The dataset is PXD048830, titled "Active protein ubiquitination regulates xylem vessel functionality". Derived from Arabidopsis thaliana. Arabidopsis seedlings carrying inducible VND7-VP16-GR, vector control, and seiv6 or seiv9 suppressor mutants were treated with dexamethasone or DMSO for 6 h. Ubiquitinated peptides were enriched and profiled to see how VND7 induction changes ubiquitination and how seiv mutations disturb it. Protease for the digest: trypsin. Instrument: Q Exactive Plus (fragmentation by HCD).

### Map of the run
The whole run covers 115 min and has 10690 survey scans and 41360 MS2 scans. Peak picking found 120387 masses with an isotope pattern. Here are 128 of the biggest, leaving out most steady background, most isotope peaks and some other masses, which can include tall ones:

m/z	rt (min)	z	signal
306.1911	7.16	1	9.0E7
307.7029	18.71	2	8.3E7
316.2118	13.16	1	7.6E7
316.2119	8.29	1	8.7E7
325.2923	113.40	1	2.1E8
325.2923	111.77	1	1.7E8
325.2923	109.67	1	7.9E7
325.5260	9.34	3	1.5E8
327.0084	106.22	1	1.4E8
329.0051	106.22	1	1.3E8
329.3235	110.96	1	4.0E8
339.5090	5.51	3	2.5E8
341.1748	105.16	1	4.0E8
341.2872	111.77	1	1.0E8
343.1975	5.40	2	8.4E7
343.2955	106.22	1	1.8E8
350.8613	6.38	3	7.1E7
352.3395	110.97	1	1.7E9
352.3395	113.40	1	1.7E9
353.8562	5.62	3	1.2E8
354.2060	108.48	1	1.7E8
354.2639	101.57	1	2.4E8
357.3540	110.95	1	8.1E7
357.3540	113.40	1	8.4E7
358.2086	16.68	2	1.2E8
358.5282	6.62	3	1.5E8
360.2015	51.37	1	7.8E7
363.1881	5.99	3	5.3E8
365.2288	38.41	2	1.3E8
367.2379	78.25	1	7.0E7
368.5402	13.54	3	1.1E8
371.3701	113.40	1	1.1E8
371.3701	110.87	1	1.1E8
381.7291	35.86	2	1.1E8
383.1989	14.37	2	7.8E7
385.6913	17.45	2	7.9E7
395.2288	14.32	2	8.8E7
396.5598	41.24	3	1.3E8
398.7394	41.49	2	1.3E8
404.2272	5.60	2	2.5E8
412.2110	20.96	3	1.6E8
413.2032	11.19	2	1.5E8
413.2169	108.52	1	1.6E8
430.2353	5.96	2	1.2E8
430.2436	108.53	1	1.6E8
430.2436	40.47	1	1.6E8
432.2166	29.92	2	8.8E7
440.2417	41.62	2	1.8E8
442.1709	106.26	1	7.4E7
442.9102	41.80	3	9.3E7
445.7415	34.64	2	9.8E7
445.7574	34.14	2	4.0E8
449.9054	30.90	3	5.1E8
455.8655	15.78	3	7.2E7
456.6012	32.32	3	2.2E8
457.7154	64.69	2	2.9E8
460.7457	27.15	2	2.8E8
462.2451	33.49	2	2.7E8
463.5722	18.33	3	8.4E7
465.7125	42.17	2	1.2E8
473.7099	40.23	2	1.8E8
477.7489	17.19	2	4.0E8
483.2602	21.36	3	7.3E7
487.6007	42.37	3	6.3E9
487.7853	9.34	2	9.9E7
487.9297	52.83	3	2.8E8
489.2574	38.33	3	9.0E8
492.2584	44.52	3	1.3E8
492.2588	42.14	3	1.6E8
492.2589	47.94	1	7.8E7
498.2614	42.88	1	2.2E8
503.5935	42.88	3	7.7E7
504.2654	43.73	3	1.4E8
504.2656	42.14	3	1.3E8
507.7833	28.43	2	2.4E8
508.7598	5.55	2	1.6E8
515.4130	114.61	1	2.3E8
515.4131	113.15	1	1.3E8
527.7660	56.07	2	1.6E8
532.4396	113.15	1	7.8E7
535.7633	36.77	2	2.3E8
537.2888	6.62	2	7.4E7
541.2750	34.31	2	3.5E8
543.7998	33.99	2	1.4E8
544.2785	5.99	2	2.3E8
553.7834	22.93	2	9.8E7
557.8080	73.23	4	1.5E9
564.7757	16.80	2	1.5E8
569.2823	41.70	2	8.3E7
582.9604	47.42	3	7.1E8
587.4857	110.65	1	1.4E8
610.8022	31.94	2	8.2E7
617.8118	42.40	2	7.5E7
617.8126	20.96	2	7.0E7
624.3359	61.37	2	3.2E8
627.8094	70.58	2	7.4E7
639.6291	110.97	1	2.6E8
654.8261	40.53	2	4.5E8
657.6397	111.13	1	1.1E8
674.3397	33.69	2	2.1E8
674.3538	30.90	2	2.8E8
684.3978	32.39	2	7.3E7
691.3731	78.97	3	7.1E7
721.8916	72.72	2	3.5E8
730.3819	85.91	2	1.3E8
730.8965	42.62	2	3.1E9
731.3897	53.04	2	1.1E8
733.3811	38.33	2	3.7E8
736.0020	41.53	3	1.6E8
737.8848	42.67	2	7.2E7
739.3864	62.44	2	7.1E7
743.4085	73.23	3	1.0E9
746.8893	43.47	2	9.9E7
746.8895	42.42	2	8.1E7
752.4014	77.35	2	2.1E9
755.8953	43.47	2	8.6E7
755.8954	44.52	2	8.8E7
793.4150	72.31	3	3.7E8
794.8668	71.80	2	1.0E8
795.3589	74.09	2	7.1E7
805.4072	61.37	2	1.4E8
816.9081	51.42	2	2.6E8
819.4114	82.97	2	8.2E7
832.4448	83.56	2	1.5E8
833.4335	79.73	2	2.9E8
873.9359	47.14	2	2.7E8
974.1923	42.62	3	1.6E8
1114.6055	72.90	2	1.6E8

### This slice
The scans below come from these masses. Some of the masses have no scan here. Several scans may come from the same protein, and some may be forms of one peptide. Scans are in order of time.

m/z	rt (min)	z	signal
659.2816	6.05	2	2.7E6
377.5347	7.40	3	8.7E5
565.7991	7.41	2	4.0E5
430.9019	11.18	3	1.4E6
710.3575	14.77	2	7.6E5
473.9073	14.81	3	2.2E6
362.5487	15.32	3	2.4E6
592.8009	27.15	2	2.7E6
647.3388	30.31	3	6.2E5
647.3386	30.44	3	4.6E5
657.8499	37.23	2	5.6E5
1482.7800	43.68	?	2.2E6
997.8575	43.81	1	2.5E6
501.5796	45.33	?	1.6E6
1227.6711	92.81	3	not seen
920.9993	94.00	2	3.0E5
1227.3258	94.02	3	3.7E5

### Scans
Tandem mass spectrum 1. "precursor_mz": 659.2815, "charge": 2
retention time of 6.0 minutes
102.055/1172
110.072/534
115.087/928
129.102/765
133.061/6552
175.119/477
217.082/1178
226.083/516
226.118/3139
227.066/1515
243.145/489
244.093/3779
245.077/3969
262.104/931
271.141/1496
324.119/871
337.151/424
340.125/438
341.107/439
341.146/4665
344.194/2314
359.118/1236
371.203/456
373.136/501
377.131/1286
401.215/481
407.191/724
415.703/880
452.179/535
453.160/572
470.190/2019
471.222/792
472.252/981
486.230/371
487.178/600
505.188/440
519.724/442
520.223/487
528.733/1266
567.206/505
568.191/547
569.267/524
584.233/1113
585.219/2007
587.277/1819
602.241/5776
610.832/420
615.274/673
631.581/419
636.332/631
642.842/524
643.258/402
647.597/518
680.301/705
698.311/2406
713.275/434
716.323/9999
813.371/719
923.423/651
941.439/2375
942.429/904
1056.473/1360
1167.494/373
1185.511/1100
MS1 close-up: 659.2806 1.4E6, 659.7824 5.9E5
Interpretation: TK(gg)GADEPQDEN
P(correct): 99%
Annotated peaks:
102.055/1172 Imm-E
110.072/534 none
115.087/928 none
129.102/765 none
133.061/6552 y(1)
175.119/477 none
217.082/1178 none
226.083/516 none
226.118/3139 int PQ
227.066/1515 none
243.145/489 none
244.093/3779 y(2)-H2O
245.077/3969 y(2)-NH3
262.104/931 y(2)
271.141/1496 none
324.119/871 none
337.151/424 none
340.125/438 none
341.107/439 none
341.146/4665 int PQD
344.194/2314 b(2)
359.118/1236 y(3)-H2O
371.203/456 int K(gg)GA
373.136/501 int QDE
377.131/1286 y(3)
401.215/481 b(3)
407.191/724 b(7)++
415.703/880 none
452.179/535 none
453.160/572 none
470.190/2019 int DEPQ
471.222/792 b(8)++
472.252/981 b(4)
486.230/371 int K(gg)GAD
487.178/600 y(4)-H2O
505.188/440 y(4)
519.724/442 b(9)-H2O++
520.223/487 b(9)-NH3++
528.733/1266 b(9)++
567.206/505 none
568.191/547 none
569.267/524 b(5)-H2O
584.233/1113 y(5)-H2O
585.219/2007 y(5)-NH3
587.277/1819 b(5)
602.241/5776 y(5)
610.832/420 none
615.274/673 none
631.581/419 none
636.332/631 none
642.842/524 none
643.258/402 none
647.597/518 none
680.301/705 none
698.311/2406 b(6)-H2O
713.275/434 y(6)-H2O
716.323/9999 b(6)
813.371/719 b(7)
923.423/651 b(8)-H2O
941.439/2375 b(8)
942.429/904 none
1056.473/1360 b(9)
1167.494/373 b(10)-H2O
1185.511/1100 b(10)

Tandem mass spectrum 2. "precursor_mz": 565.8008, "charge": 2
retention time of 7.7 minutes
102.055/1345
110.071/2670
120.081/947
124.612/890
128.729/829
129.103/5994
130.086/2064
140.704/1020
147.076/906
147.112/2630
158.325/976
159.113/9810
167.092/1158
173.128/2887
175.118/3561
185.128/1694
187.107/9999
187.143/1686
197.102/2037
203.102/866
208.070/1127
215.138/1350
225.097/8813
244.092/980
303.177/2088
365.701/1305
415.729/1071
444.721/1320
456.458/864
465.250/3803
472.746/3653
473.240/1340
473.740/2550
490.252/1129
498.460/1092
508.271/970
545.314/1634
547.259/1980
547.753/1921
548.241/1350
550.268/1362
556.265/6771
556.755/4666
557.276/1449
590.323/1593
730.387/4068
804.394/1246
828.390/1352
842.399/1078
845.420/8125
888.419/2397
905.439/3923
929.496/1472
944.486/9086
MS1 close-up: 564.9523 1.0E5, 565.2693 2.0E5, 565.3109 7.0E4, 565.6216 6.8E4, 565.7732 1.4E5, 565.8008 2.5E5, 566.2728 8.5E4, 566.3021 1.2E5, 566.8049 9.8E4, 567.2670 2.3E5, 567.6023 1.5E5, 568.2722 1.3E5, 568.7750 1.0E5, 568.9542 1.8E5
Interpretation: SVVDNAK(gg)QR
P(correct): 99%
Annotated peaks:
102.055/1345 none
110.071/2670 none
120.081/947 none
124.612/890 none
128.729/829 none
129.103/5994 none
130.086/2064 none
140.704/1020 none
147.076/906 none
147.112/2630 none
158.325/976 none
159.113/9810 a(2)
167.092/1158 none
173.128/2887 none
175.118/3561 y(1)
185.128/1694 none
187.107/9999 b(2)
187.143/1686 none
197.102/2037 none
203.102/866 none
208.070/1127 none
215.138/1350 none
225.097/8813 none
244.092/980 none
303.177/2088 y(2)
365.701/1305 y(5)++
415.729/1071 none
444.721/1320 none
456.458/864 none
465.250/3803 none
472.746/3653 y(7)++
473.240/1340 none
473.740/2550 none
490.252/1129 none
498.460/1092 none
508.271/970 none
545.314/1634 y(3)
547.259/1980 none
547.753/1921 none
548.241/1350 none
550.268/1362 none
556.265/6771 none
556.755/4666 none
557.276/1449 none
590.323/1593 none
730.387/4068 y(5)
804.394/1246 none
828.390/1352 y(6)-NH3
842.399/1078 none
845.420/8125 y(6)
888.419/2397 none
905.439/3923 none
929.496/1472 none
944.486/9086 y(7)

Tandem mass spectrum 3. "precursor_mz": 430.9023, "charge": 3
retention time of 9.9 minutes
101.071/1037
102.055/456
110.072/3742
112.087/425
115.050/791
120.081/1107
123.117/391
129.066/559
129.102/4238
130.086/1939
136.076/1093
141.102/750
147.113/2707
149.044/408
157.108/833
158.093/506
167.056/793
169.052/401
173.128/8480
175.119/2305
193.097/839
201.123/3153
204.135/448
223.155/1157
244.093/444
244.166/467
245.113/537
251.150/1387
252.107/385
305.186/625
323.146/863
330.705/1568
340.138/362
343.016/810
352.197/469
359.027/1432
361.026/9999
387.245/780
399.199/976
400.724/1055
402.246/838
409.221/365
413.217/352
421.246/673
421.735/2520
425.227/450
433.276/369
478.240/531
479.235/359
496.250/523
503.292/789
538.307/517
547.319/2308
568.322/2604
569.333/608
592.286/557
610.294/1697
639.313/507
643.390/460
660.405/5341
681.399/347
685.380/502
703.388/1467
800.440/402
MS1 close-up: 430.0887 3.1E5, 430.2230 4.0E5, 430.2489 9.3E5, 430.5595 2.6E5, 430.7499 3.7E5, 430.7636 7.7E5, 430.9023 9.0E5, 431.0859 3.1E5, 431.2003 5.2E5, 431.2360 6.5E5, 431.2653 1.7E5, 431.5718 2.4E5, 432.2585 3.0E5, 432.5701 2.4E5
Interpretation: HITGSNIGGHAVK
P(correct): 99%
Annotated peaks:
101.071/1037 none
102.055/456 none
110.072/3742 Imm-H
112.087/425 none
115.050/791 none
120.081/1107 none
123.117/391 none
129.066/559 none
129.102/4238 y(1)-H2O
130.086/1939 y(1)-NH3
136.076/1093 none
141.102/750 none
147.113/2707 y(1)
149.044/408 none
157.108/833 none
158.093/506 none
167.056/793 none
169.052/401 none
173.128/8480 none
175.119/2305 none
193.097/839 none
201.123/3153 none
204.135/448 none
223.155/1157 a(2)
244.093/444 none
244.166/467 none
245.113/537 none
251.150/1387 b(2)
252.107/385 int GGH
305.186/625 none
323.146/863 int GGHA
330.705/1568 none
340.138/362 none
343.016/810 none
352.197/469 b(3)
359.027/1432 none
361.026/9999 none
387.245/780 none
399.199/976 none
400.724/1055 none
402.246/838 none
409.221/365 b(4)
413.217/352 none
421.246/673 none
421.735/2520 none
425.227/450 parent-NH3+++
433.276/369 none
478.240/531 b(5)-H2O
479.235/359 b(10)-NH3++
496.250/523 b(5)
503.292/789 none
538.307/517 none
547.319/2308 none
568.322/2604 y(6)
569.333/608 none
592.286/557 b(6)-H2O
610.294/1697 b(6)
639.313/507 none
643.390/460 none
660.405/5341 none
681.399/347 y(7)
685.380/502 none
703.388/1467 none
800.440/402 none

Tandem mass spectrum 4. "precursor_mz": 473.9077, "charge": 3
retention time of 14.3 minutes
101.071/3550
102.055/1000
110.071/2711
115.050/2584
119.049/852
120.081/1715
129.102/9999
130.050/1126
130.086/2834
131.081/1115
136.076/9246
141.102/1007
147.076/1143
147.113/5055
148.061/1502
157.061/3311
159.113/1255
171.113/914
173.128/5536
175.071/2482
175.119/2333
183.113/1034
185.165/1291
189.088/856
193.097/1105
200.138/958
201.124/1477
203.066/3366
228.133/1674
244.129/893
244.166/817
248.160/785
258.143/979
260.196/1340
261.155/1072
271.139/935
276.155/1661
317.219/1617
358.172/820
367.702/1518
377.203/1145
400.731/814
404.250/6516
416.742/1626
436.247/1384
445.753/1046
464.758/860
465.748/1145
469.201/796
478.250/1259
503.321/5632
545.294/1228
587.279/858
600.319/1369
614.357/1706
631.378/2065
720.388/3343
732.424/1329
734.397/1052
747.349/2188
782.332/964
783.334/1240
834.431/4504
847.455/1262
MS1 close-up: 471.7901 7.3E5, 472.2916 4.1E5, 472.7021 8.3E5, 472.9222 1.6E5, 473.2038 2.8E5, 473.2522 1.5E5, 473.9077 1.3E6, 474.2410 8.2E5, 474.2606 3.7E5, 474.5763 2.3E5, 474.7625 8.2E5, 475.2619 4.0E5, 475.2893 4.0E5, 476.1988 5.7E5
Interpretation: SDQK(gg)DTQVSGLK
P(correct): 99%
Annotated peaks:
101.071/3550 Imm-Q
102.055/1000 none
110.071/2711 none
115.050/2584 none
119.049/852 none
120.081/1715 none
129.102/9999 y(1)-H2O
130.050/1126 none
130.086/2834 y(1)-NH3
131.081/1115 none
136.076/9246 none
141.102/1007 none
147.076/1143 none
147.113/5055 y(1)
148.061/1502 none
157.061/3311 none
159.113/1255 y(3)++
171.113/914 none
173.128/5536 none
175.071/2482 a(2)
175.119/2333 none
183.113/1034 none
185.165/1291 none
189.088/856 none
193.097/1105 none
200.138/958 none
201.124/1477 none
203.066/3366 b(2)
228.133/1674 none
244.129/893 int VSG
244.166/817 none
248.160/785 none
258.143/979 int SGL
260.196/1340 y(2)
261.155/1072 none
271.139/935 none
276.155/1661 none
317.219/1617 y(3)
358.172/820 none
367.702/1518 none
377.203/1145 none
400.731/814 none
404.250/6516 y(4)
416.742/1626 none
436.247/1384 none
445.753/1046 none
464.758/860 none
465.748/1145 none
469.201/796 none
478.250/1259 none
503.321/5632 y(5)
545.294/1228 y(9)++
587.279/858 int QK(gg)DT
600.319/1369 y(10)-H2O++
614.357/1706 none
631.378/2065 y(6)
720.388/3343 none
732.424/1329 y(7)
734.397/1052 none
747.349/2188 none
782.332/964 none
783.334/1240 none
834.431/4504 none
847.455/1262 y(8)

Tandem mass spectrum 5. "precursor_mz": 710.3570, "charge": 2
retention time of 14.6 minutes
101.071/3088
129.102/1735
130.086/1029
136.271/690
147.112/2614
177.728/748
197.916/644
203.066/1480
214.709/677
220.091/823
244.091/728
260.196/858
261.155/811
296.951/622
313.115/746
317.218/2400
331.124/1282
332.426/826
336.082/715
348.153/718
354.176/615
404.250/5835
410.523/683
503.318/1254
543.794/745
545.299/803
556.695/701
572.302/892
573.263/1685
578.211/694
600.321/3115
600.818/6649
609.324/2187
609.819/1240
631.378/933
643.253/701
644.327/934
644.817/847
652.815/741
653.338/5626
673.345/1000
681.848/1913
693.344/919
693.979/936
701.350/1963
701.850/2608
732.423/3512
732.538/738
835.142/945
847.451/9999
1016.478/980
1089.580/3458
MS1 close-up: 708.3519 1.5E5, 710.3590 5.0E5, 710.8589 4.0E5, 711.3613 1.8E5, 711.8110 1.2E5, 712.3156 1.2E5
Same neutral mass as scan 4, at another charge and at about the same time. Recurring here: scan 4's y(2), y(3), y(4), y(5), y(6), y(7), y(8) and y(9)++.
Interpretation: SDQK(gg)DTQVSGLK
P(correct): 99%
Annotated peaks:
101.071/3088 Imm-Q
129.102/1735 y(1)-H2O
130.086/1029 y(1)-NH3
136.271/690 none
147.112/2614 y(1)
177.728/748 none
197.916/644 none
203.066/1480 b(2)
214.709/677 none
220.091/823 none
244.091/728 int DQ
260.196/858 y(2)
261.155/811 none
296.951/622 none
313.115/746 b(3)-H2O
317.218/2400 y(3)
331.124/1282 b(3)
332.426/826 none
336.082/715 none
348.153/718 none
354.176/615 none
404.250/5835 y(4)
410.523/683 none
503.318/1254 y(5)
543.794/745 none
545.299/803 y(9)++
556.695/701 none
572.302/892 none
573.263/1685 b(4)
578.211/694 none
600.321/3115 y(10)-H2O++
600.818/6649 y(10)-NH3++
609.324/2187 y(10)++
609.819/1240 none
631.378/933 y(6)
643.253/701 none
644.327/934 none
644.817/847 none
652.815/741 none
653.338/5626 none
673.345/1000 none
681.848/1913 none
693.344/919 none
693.979/936 none
701.350/1963 parent-H2O++
701.850/2608 parent-NH3++
732.423/3512 y(7)
732.538/738 none
835.142/945 none
847.451/9999 y(8)
1016.478/980 none
1089.580/3458 y(9)

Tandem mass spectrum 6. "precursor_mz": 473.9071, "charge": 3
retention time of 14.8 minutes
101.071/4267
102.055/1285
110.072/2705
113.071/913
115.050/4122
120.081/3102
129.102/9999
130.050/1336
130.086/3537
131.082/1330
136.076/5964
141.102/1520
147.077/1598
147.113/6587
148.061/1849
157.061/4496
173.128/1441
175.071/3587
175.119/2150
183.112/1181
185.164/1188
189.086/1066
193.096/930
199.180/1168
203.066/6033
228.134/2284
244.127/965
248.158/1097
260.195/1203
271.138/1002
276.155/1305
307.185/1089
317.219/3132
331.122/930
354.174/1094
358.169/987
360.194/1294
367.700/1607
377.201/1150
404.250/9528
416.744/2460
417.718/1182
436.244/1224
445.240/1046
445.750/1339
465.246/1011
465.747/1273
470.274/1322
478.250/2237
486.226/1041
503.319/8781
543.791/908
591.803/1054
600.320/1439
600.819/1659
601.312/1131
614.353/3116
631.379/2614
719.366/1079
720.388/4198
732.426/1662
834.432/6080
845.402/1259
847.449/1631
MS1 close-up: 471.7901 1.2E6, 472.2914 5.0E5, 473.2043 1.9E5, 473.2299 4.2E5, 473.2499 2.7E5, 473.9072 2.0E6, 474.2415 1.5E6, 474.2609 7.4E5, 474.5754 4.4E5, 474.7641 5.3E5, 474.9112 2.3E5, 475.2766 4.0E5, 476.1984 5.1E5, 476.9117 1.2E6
The same neutral mass as scan 5, in a different charge state and at about the same time. Recurring here: that scan's y(1), y(2), y(3), y(4), y(5), y(6), y(7) and y(8).
Interpretation: SDQK(gg)DTQVSGLK
P(correct): 99%
Annotated peaks:
101.071/4267 Imm-Q
102.055/1285 none
110.072/2705 none
113.071/913 none
115.050/4122 none
120.081/3102 none
129.102/9999 y(1)-H2O
130.050/1336 none
130.086/3537 y(1)-NH3
131.082/1330 none
136.076/5964 none
141.102/1520 none
147.077/1598 none
147.113/6587 y(1)
148.061/1849 none
157.061/4496 none
173.128/1441 none
175.071/3587 a(2)
175.119/2150 none
183.112/1181 none
185.164/1188 none
189.086/1066 none
193.096/930 none
199.180/1168 none
203.066/6033 b(2)
228.134/2284 none
244.127/965 int VSG
248.158/1097 none
260.195/1203 y(2)
271.138/1002 none
276.155/1305 none
307.185/1089 y(6)-H2O++
317.219/3132 y(3)
331.122/930 b(3)
354.174/1094 none
358.169/987 none
360.194/1294 none
367.700/1607 none
377.201/1150 none
404.250/9528 y(4)
416.744/2460 none
417.718/1182 none
436.244/1224 none
445.240/1046 none
445.750/1339 none
465.246/1011 none
465.747/1273 none
470.274/1322 none
478.250/2237 none
486.226/1041 none
503.319/8781 y(5)
543.791/908 none
591.803/1054 none
600.320/1439 y(10)-H2O++
600.819/1659 y(10)-NH3++
601.312/1131 none
614.353/3116 y(6)-NH3
631.379/2614 y(6)
719.366/1079 none
720.388/4198 none
732.426/1662 y(7)
834.432/6080 none
845.402/1259 none
847.449/1631 y(8)

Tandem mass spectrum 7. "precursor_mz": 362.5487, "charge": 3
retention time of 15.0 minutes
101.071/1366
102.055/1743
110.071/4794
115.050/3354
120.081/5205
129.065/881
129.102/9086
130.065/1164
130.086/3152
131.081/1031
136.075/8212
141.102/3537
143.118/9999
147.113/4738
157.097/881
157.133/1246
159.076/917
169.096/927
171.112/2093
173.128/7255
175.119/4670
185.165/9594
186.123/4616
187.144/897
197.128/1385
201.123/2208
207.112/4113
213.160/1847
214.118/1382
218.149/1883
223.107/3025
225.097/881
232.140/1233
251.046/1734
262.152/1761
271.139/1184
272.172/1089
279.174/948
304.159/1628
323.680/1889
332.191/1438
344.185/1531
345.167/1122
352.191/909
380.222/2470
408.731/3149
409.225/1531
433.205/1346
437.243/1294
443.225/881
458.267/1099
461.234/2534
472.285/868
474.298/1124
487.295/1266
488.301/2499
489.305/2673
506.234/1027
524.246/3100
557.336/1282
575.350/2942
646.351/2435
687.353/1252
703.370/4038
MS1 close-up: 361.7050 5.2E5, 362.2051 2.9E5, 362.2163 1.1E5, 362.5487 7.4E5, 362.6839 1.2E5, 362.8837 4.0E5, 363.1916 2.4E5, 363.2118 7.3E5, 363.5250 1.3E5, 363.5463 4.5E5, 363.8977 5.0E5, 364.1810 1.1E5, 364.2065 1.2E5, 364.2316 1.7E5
Interpretation: LVGIK(gg)ENAK
P(correct): 99%
Annotated peaks:
101.071/1366 none
102.055/1743 Imm-E
110.071/4794 none
115.050/3354 none
120.081/5205 none
129.065/881 none
129.102/9086 y(1)-H2O
130.065/1164 none
130.086/3152 y(1)-NH3
131.081/1031 none
136.075/8212 none
141.102/3537 none
143.118/9999 none
147.113/4738 y(1)
157.097/881 none
157.133/1246 none
159.076/917 none
169.096/927 none
171.112/2093 none
173.128/7255 none
175.119/4670 none
185.165/9594 a(2)
186.123/4616 none
187.144/897 none
197.128/1385 none
201.123/2208 y(2)-NH3
207.112/4113 none
213.160/1847 b(2)
214.118/1382 none
218.149/1883 y(2)
223.107/3025 none
225.097/881 none
232.140/1233 none
251.046/1734 none
262.152/1761 none
271.139/1184 none
272.172/1089 none
279.174/948 none
304.159/1628 none
323.680/1889 none
332.191/1438 y(3)
344.185/1531 none
345.167/1122 none
352.191/909 y(5)++
380.222/2470 none
408.731/3149 y(6)++
409.225/1531 none
433.205/1346 none
437.243/1294 y(7)++
443.225/881 y(4)-H2O
458.267/1099 none
461.234/2534 y(4)
472.285/868 none
474.298/1124 none
487.295/1266 none
488.301/2499 none
489.305/2673 none
506.234/1027 none
524.246/3100 none
557.336/1282 none
575.350/2942 none
646.351/2435 none
687.353/1252 none
703.370/4038 y(5)

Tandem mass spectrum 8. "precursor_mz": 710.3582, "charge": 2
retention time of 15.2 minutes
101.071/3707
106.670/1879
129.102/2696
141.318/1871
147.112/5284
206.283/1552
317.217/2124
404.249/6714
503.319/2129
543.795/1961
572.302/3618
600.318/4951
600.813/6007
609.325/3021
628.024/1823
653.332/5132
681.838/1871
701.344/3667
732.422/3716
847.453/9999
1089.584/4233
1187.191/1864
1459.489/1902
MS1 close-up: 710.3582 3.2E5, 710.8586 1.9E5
Same neutral mass as scan 4, in a different charge state. The peaks in common include that scan's y(1), y(3), y(4), y(5), y(7) and y(8).
Interpretation: SDQK(gg)DTQVSGLK
P(correct): 99%
Annotated peaks:
101.071/3707 Imm-Q
106.670/1879 none
129.102/2696 y(1)-H2O
141.318/1871 none
147.112/5284 y(1)
206.283/1552 none
317.217/2124 y(3)
404.249/6714 y(4)
503.319/2129 y(5)
543.795/1961 none
572.302/3618 none
600.318/4951 y(10)-H2O++
600.813/6007 y(10)-NH3++
609.325/3021 y(10)++
628.024/1823 none
653.332/5132 none
681.838/1871 none
701.344/3667 parent-H2O++
732.422/3716 y(7)
847.453/9999 y(8)
1089.584/4233 y(9)
1187.191/1864 none
1459.489/1902 none

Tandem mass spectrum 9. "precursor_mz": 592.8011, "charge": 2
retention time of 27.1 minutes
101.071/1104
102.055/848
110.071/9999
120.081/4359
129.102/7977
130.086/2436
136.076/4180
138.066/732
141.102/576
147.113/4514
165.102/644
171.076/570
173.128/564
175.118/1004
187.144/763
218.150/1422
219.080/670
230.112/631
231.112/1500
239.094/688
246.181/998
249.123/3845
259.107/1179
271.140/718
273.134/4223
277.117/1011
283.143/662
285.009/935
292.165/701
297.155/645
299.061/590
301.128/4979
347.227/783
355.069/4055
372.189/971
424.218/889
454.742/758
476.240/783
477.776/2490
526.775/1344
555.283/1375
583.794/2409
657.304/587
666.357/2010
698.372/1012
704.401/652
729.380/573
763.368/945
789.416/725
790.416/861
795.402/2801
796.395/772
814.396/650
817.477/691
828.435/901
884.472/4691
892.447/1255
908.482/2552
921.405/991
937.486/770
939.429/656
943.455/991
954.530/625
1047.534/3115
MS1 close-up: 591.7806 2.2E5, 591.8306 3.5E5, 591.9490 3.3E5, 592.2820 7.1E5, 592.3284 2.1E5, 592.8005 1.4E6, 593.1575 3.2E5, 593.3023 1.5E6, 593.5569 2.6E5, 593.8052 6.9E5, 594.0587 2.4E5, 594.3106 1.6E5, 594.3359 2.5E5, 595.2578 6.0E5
Interpretation: HYSVSTYTVK
P(correct): 99%
Annotated peaks:
101.071/1104 none
102.055/848 none
110.071/9999 Imm-H
120.081/4359 none
129.102/7977 y(1)-H2O
130.086/2436 y(1)-NH3
136.076/4180 Imm-Y
138.066/732 none
141.102/576 none
147.113/4514 y(1)
165.102/644 none
171.076/570 none
173.128/564 none
175.118/1004 none
187.144/763 none
218.150/1422 none
219.080/670 none
230.112/631 none
231.112/1500 none
239.094/688 none
246.181/998 y(2)
249.123/3845 none
259.107/1179 none
271.140/718 none
273.134/4223 a(2)
277.117/1011 none
283.143/662 none
285.009/935 none
292.165/701 none
297.155/645 none
299.061/590 none
301.128/4979 b(2)
347.227/783 y(3)
355.069/4055 none
372.189/971 none
424.218/889 none
454.742/758 none
476.240/783 none
477.776/2490 none
526.775/1344 none
555.283/1375 none
583.794/2409 parent-H2O++
657.304/587 b(6)-H2O
666.357/2010 none
698.372/1012 y(6)
704.401/652 none
729.380/573 none
763.368/945 none
789.416/725 none
790.416/861 none
795.402/2801 none
796.395/772 none
814.396/650 none
817.477/691 none
828.435/901 none
884.472/4691 y(8)
892.447/1255 none
908.482/2552 none
921.405/991 b(8)-H2O
937.486/770 none
939.429/656 none
943.455/991 none
954.530/625 none
1047.534/3115 y(9)

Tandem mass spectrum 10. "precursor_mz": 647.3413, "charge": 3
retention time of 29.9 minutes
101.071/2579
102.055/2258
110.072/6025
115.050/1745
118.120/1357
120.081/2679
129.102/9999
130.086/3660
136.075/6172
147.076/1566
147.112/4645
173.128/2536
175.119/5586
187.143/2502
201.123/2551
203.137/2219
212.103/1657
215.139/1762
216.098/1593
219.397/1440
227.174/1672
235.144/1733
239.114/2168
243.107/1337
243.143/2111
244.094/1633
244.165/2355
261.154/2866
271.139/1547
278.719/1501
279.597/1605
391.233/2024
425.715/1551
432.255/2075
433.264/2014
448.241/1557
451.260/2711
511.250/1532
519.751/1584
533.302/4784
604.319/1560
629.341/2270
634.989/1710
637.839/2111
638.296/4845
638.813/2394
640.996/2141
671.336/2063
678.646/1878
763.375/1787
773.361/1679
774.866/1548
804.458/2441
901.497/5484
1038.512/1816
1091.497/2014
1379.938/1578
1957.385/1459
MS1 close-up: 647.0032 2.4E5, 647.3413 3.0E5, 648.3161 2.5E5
Interpretation: K(gg)NQIHDTSPGTLTGSIR isolated at M+1
P(correct): 85%
Other contenders: something else, 15%
Annotated peaks:
101.071/2579 Imm-Q
102.055/2258 none
110.072/6025 Imm-H
115.050/1745 none
118.120/1357 none
120.081/2679 none
129.102/9999 none
130.086/3660 none
136.075/6172 none
147.076/1566 none
147.112/4645 none
173.128/2536 none
175.119/5586 y(1)
187.143/2502 none
201.123/2551 none
203.137/2219 none
212.103/1657 none
215.139/1762 none
216.098/1593 none
219.397/1440 none
227.174/1672 none
235.144/1733 none
239.114/2168 none
243.107/1337 none
243.143/2111 none
244.094/1633 none
244.165/2355 none
261.154/2866 none
271.139/1547 none
278.719/1501 none
279.597/1605 none
391.233/2024 none
425.715/1551 b(6)++
432.255/2075 y(4)
433.264/2014 none
448.241/1557 none
451.260/2711 y(9)++
511.250/1532 none
519.751/1584 b(8)++
533.302/4784 y(5)
604.319/1560 none
629.341/2270 none
634.989/1710 none
637.839/2111 none
638.296/4845 b(11)-H2O++
638.813/2394 none
640.996/2141 parent-H2O+++
671.336/2063 y(13)++
678.646/1878 none
763.375/1787 none
773.361/1679 none
774.866/1548 none
804.458/2441 y(8)
901.497/5484 y(9)
1038.512/1816 b(8)
1091.497/2014 none
1379.938/1578 none
1957.385/1459 none

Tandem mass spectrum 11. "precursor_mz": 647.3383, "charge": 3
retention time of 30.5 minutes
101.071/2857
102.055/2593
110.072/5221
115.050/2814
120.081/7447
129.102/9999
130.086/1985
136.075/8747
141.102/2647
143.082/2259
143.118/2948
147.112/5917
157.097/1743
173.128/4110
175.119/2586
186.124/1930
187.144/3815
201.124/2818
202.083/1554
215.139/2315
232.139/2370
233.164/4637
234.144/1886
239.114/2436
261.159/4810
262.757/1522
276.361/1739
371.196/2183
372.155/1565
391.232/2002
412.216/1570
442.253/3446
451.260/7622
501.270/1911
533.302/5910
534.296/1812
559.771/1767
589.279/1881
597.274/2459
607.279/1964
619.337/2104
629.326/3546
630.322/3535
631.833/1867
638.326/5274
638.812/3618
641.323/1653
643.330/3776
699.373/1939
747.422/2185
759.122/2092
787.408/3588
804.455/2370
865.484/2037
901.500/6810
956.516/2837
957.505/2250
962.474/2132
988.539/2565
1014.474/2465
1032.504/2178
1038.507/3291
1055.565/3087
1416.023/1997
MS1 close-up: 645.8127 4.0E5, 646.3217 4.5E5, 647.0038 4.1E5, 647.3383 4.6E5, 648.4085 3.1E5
Interpretation: K(gg)NQIHDTSPGTLTGSIR isolated at M+1
P(correct): 85%
Other contenders: something else, 15%
Annotated peaks:
101.071/2857 Imm-Q
102.055/2593 none
110.072/5221 Imm-H
115.050/2814 none
120.081/7447 none
129.102/9999 none
130.086/1985 none
136.075/8747 none
141.102/2647 none
143.082/2259 none
143.118/2948 none
147.112/5917 none
157.097/1743 none
173.128/4110 none
175.119/2586 y(1)
186.124/1930 none
187.144/3815 none
201.124/2818 none
202.083/1554 none
215.139/2315 none
232.139/2370 none
233.164/4637 none
234.144/1886 none
239.114/2436 none
261.159/4810 none
262.757/1522 none
276.361/1739 none
371.196/2183 none
372.155/1565 none
391.232/2002 none
412.216/1570 none
442.253/3446 y(9)-H2O++
451.260/7622 y(9)++
501.270/1911 none
533.302/5910 y(5)
534.296/1812 none
559.771/1767 b(9)-NH3++
589.279/1881 none
597.274/2459 none
607.279/1964 none
619.337/2104 none
629.326/3546 none
630.322/3535 none
631.833/1867 none
638.326/5274 none
638.812/3618 b(11)-NH3++
641.323/1653 parent-NH3+++
643.330/3776 none
699.373/1939 none
747.422/2185 y(7)
759.122/2092 none
787.408/3588 none
804.455/2370 y(8)
865.484/2037 none
901.500/6810 y(9)
956.516/2837 none
957.505/2250 none
962.474/2132 none
988.539/2565 y(10)
1014.474/2465 none
1032.504/2178 none
1038.507/3291 b(8)
1055.565/3087 none
1416.023/1997 none

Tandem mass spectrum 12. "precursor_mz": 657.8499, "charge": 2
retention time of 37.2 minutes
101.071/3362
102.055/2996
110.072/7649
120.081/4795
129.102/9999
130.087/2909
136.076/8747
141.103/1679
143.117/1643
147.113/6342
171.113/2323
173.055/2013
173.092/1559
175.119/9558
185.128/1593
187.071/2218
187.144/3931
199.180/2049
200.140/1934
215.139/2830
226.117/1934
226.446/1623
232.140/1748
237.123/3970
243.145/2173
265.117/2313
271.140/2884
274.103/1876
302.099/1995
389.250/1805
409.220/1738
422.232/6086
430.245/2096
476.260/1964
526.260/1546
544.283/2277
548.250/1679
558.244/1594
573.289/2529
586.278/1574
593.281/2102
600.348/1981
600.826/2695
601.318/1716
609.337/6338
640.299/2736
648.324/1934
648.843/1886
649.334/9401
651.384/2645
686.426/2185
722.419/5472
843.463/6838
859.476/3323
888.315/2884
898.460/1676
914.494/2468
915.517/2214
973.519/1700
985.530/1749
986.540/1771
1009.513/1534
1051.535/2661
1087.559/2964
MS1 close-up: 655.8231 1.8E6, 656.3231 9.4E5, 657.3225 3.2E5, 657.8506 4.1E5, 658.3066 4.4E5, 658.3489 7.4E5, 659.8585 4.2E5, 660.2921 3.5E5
Interpretation: GGINNHISLYAR
P(correct): 99%
Annotated peaks:
101.071/3362 none
102.055/2996 none
110.072/7649 Imm-H
120.081/4795 none
129.102/9999 none
130.087/2909 none
136.076/8747 Imm-Y
141.103/1679 none
143.117/1643 none
147.113/6342 none
171.113/2323 none
173.055/2013 none
173.092/1559 none
175.119/9558 y(1)
185.128/1593 none
187.071/2218 none
187.144/3931 none
199.180/2049 none
200.140/1934 a(3)
215.139/2830 none
226.117/1934 none
226.446/1623 none
232.140/1748 none
237.123/3970 none
243.145/2173 none
265.117/2313 none
271.140/2884 none
274.103/1876 none
302.099/1995 none
389.250/1805 none
409.220/1738 y(3)
422.232/6086 none
430.245/2096 y(7)++
476.260/1964 none
526.260/1546 b(10)-H2O++
544.283/2277 y(9)++
548.250/1679 none
558.244/1594 none
573.289/2529 none
586.278/1574 none
593.281/2102 b(6)
600.348/1981 none
600.826/2695 y(10)++
601.318/1716 none
609.337/6338 y(5)
640.299/2736 none
648.324/1934 none
648.843/1886 parent-H2O++
649.334/9401 parent-NH3++
651.384/2645 none
686.426/2185 none
722.419/5472 y(6)
843.463/6838 none
859.476/3323 y(7)
888.315/2884 none
898.460/1676 none
914.494/2468 none
915.517/2214 none
973.519/1700 y(8)
985.530/1749 none
986.540/1771 none
1009.513/1534 none
1051.535/2661 b(10)-H2O
1087.559/2964 y(9)

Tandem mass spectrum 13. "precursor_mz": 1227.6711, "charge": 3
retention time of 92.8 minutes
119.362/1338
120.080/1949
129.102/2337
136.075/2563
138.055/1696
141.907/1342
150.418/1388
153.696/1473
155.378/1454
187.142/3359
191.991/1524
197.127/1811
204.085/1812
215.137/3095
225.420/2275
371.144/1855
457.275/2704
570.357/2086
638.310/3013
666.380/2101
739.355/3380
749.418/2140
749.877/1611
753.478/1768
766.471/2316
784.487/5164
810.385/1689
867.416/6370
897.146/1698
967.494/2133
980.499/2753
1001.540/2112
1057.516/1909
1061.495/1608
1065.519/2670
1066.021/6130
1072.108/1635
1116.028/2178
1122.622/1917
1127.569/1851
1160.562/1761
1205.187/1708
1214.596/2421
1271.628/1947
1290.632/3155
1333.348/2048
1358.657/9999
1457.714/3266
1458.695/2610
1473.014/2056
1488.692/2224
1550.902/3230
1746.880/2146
Interpretation: TILTK(gg)IPDNIILTPVTGNGFVSGSFIGATFEQSK isolated at M+1
P(correct): 60%
Other contenders: TILTK(gg)IPDNIILTPVTGN(deam)GFVSGSFIGATFEQSK, 25%
Annotated peaks under the best match:
119.362/1338 none
120.080/1949 Imm-F
129.102/2337 y(1)-H2O
136.075/2563 none
138.055/1696 none
141.907/1342 none
150.418/1388 none
153.696/1473 none
155.378/1454 none
187.142/3359 a(2)
191.991/1524 none
197.127/1811 b(2)-H2O
204.085/1812 none
215.137/3095 b(2)
225.420/2275 none
371.144/1855 none
457.275/2704 int LTK(gg)
570.357/2086 int ILTK(gg)
638.310/3013 y(5)
666.380/2101 int PDNIIL
739.355/3380 y(6)
749.418/2140 none
749.877/1611 none
753.478/1768 none
766.471/2316 b(6)-H2O
784.487/5164 b(6)
810.385/1689 y(7)
867.416/6370 y(8)
897.146/1698 none
967.494/2133 none
980.499/2753 y(9)
1001.540/2112 none
1057.516/1909 none
1061.495/1608 none
1065.519/2670 y(21)++
1066.021/6130 y(21)++ 13C
1072.108/1635 none
1116.028/2178 none
1122.622/1917 none
1127.569/1851 y(10)
1160.562/1761 none
1205.187/1708 none
1214.596/2421 y(11)
1271.628/1947 y(12)
1290.632/3155 none
1333.348/2048 none
1358.657/9999 y(13)
1457.714/3266 y(14)
1458.695/2610 none
1473.014/2056 none
1488.692/2224 none
1550.902/3230 b(13)
1746.880/2146 none

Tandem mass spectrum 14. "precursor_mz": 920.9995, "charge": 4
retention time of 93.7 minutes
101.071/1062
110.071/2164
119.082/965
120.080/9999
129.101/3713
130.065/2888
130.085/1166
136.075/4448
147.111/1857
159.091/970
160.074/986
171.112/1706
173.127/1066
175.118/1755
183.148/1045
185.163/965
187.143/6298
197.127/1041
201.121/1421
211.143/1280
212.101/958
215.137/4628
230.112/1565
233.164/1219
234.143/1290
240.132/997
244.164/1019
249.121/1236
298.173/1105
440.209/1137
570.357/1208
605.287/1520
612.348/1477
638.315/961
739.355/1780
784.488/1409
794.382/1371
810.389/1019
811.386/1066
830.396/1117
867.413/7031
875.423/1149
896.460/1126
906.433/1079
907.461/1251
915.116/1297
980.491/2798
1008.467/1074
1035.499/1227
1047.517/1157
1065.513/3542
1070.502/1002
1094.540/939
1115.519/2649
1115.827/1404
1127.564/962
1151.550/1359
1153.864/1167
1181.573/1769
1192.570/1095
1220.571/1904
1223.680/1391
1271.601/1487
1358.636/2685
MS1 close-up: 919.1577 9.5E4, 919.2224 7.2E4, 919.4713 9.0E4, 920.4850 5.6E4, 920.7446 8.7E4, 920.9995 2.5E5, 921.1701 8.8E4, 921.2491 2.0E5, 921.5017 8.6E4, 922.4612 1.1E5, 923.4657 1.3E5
Interpretation: TILTK(gg)IPDNIILTPVTGNGFVSGSFIGATFEQSK isolated at M+1
P(correct): 85%
Other contenders: something else, 15%
Annotated peaks:
101.071/1062 Imm-Q
110.071/2164 none
119.082/965 none
120.080/9999 Imm-F
129.101/3713 y(1)-H2O
130.065/2888 none
130.085/1166 y(1)-NH3
136.075/4448 none
147.111/1857 y(1)
159.091/970 none
160.074/986 none
171.112/1706 int IG
173.127/1066 int VT-CO
175.118/1755 none
183.148/1045 int IP-CO
185.163/965 none
187.143/6298 a(2)
197.127/1041 b(2)-H2O
201.121/1421 int VT
211.143/1280 int IP
212.101/958 int GAT-H2O
215.137/4628 b(2)
230.112/1565 int GAT
233.164/1219 none
234.143/1290 y(2)
240.132/997 none
244.164/1019 none
249.121/1236 int TF
298.173/1105 int TPV
440.209/1137 int IPDN
570.357/1208 int ILTK(gg)
605.287/1520 none
612.348/1477 b(10)++
638.315/961 y(5)
739.355/1780 y(6)
784.488/1409 b(6)
794.382/1371 y(15)-NH3++
810.389/1019 y(7)
811.386/1066 y(7) 13C
830.396/1117 none
867.413/7031 y(8)
875.423/1149 none
896.460/1126 none
906.433/1079 none
907.461/1251 none
915.116/1297 none
980.491/2798 y(9)
1008.467/1074 y(20)-NH3++
1035.499/1227 none
1047.517/1157 none
1065.513/3542 y(21)++
1070.502/1002 none
1094.540/939 none
1115.519/2649 none
1115.827/1404 none
1127.564/962 y(10)
1151.550/1359 none
1153.864/1167 none
1181.573/1769 none
1192.570/1095 none
1220.571/1904 none
1223.680/1391 b(10)
1271.601/1487 y(12)
1358.636/2685 y(13)

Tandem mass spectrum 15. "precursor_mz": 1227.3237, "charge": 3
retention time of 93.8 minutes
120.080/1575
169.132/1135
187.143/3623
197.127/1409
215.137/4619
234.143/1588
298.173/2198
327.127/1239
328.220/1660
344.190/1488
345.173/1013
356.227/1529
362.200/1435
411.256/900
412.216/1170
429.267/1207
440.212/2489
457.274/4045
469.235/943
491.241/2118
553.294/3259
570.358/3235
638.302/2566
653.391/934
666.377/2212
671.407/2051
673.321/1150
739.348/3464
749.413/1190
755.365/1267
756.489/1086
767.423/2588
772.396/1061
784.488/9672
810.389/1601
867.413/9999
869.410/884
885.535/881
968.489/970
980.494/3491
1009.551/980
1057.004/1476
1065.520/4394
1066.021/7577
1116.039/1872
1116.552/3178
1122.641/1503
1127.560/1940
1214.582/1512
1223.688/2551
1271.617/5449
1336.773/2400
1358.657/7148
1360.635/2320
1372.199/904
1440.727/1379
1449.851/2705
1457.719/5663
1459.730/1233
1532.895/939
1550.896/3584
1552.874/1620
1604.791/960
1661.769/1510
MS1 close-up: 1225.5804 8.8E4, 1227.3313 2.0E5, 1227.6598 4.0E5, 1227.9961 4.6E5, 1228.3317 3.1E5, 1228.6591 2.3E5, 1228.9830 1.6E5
Interpretation: TILTK(gg)IPDNIILTPVTGNGFVSGSFIGATFEQSK
P(correct): 99%
Annotated peaks:
120.080/1575 Imm-F
169.132/1135 none
187.143/3623 a(2)
197.127/1409 b(2)-H2O
215.137/4619 b(2)
234.143/1588 y(2)
298.173/2198 int TPV
327.127/1239 int PDN
328.220/1660 b(3)
344.190/1488 y(3)-H2O
345.173/1013 y(3)-NH3
356.227/1529 int K(gg)I
362.200/1435 y(3)
411.256/900 b(4)-H2O
412.216/1170 none
429.267/1207 b(4)
440.212/2489 int IPDN
457.274/4045 int LTK(gg)
469.235/943 int PVTGN
491.241/2118 y(4)
553.294/3259 int PDNII
570.358/3235 int ILTK(gg)
638.302/2566 y(5)
653.391/934 b(5)-H2O
666.377/2212 int PDNIIL
671.407/2051 b(5)
673.321/1150 none
739.348/3464 y(6)
749.413/1190 none
755.365/1267 none
756.489/1086 a(6)
767.423/2588 none
772.396/1061 none
784.488/9672 b(6)
810.389/1601 y(7)
867.413/9999 y(8)
869.410/884 none
885.535/881 none
968.489/970 none
980.494/3491 y(9)
1009.551/980 none
1057.004/1476 y(21)-NH3++
1065.520/4394 y(21)++
1066.021/7577 y(21)++ 13C
1116.039/1872 y(22)++
1116.552/3178 none
1122.641/1503 none
1127.560/1940 y(10)
1214.582/1512 y(11)
1223.688/2551 b(10)
1271.617/5449 y(12)
1336.773/2400 b(11)
1358.657/7148 y(13)
1360.635/2320 none
1372.199/904 none
1440.727/1379 none
1449.851/2705 b(12)
1457.719/5663 y(14)
1459.730/1233 none
1532.895/939 b(13)-H2O
1550.896/3584 b(13)
1552.874/1620 none
1604.791/960 y(15)
1661.769/1510 none

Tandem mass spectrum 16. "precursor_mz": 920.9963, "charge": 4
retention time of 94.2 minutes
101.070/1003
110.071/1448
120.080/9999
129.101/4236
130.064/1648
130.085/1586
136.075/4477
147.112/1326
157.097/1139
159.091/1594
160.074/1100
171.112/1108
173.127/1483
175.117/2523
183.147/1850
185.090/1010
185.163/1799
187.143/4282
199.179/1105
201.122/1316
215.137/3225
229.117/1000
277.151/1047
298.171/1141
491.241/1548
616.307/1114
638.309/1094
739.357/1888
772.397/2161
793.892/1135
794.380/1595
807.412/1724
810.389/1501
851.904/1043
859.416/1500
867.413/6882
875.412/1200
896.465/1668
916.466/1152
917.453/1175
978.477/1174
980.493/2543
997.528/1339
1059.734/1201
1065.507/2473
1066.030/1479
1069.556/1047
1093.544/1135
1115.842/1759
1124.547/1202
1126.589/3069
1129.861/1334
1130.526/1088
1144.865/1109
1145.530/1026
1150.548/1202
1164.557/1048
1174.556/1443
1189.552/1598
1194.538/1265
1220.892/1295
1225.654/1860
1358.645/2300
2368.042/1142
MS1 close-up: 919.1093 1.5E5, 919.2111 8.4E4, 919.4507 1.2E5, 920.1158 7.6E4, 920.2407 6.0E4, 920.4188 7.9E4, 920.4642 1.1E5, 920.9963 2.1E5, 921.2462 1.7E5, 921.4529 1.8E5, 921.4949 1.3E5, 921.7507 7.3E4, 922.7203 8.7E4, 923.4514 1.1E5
Interpretation: TILTK(gg)IPDNIILTPVTGNGFVSGSFIGATFEQSK isolated at M+1
P(correct): 80%
Other contenders: TILTK(gg)IPDNIILTPVTGN(deam)GFVSGSFIGATFEQSK, 5%; something else, 15%
Annotated peaks under the best match:
101.070/1003 Imm-Q
110.071/1448 none
120.080/9999 Imm-F
129.101/4236 y(1)-H2O
130.064/1648 none
130.085/1586 y(1)-NH3
136.075/4477 none
147.112/1326 y(1)
157.097/1139 none
159.091/1594 none
160.074/1100 none
171.112/1108 none
173.127/1483 none
175.117/2523 none
183.147/1850 none
185.090/1010 none
185.163/1799 none
187.143/4282 a(2)
199.179/1105 none
201.122/1316 none
215.137/3225 b(2)
229.117/1000 none
277.151/1047 none
298.171/1141 int TPV
491.241/1548 y(4)
616.307/1114 none
638.309/1094 y(5)
739.357/1888 y(6)
772.397/2161 none
793.892/1135 y(15)-H2O++
794.380/1595 y(15)-NH3++
807.412/1724 none
810.389/1501 y(7)
851.904/1043 none
859.416/1500 none
867.413/6882 y(8)
875.412/1200 none
896.465/1668 none
916.466/1152 none
917.453/1175 none
978.477/1174 none
980.493/2543 y(9)
997.528/1339 none
1059.734/1201 none
1065.507/2473 none
1066.030/1479 none
1069.556/1047 none
1093.544/1135 none
1115.842/1759 none
1124.547/1202 none
1126.589/3069 none
1129.861/1334 none
1130.526/1088 none
1144.865/1109 none
1145.530/1026 none
1150.548/1202 none
1164.557/1048 none
1174.556/1443 none
1189.552/1598 none
1194.538/1265 none
1220.892/1295 none
1225.654/1860 none
1358.645/2300 y(13)
2368.042/1142 none

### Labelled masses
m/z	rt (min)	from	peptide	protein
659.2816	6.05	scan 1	TK(gg)GADEPQDEN	GRF10
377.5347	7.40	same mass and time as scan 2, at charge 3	SVVDNAK(gg)QR	RFS2
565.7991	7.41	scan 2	SVVDNAK(gg)QR	RFS2
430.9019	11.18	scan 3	HITGSNIGGHAVK	CATHB3
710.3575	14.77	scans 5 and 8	SDQK(gg)DTQVSGLK	RFS2
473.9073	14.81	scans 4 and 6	SDQK(gg)DTQVSGLK	RFS2
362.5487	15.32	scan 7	LVGIK(gg)ENAK	RFS2
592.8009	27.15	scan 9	HYSVSTYTVK	CATHB3
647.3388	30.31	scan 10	K(gg)NQIHDTSPGTLTGSIR isolated at M+1	RFS2
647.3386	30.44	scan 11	K(gg)NQIHDTSPGTLTGSIR isolated at M+1	RFS2
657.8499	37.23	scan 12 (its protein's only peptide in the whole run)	GGINNHISLYAR	F9D12.8 (rests on one peptide)
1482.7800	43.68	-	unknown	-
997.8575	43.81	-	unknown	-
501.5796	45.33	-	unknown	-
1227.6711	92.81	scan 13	TILTK(gg)IPDNIILTPVTGNGFVSGSFIGATFEQSK isolated at M+1 (uncertain)	RFS2
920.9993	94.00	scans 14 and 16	TILTK(gg)IPDNIILTPVTGNGFVSGSFIGATFEQSK isolated at M+1	RFS2
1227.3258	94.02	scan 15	TILTK(gg)IPDNIILTPVTGNGFVSGSFIGATFEQSK	RFS2

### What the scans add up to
- Scans 2, 4, 5, 6, 7, 8, 10, 11, 13, 14, 15 and 16: 5 peptides of Probable galactinol--sucrose galactosyltransferase 2 (RFS2, Q94A08). These scans cover residues 20-53, 264-272, 276-296 and 582-598 of its 773 residues.
- Scans 3 and 9: 2 peptides of Cathepsin B-like protease 3 (CATHB3, Q94K85). These scans cover residues 232-241 and 277-289 of its 359 residues.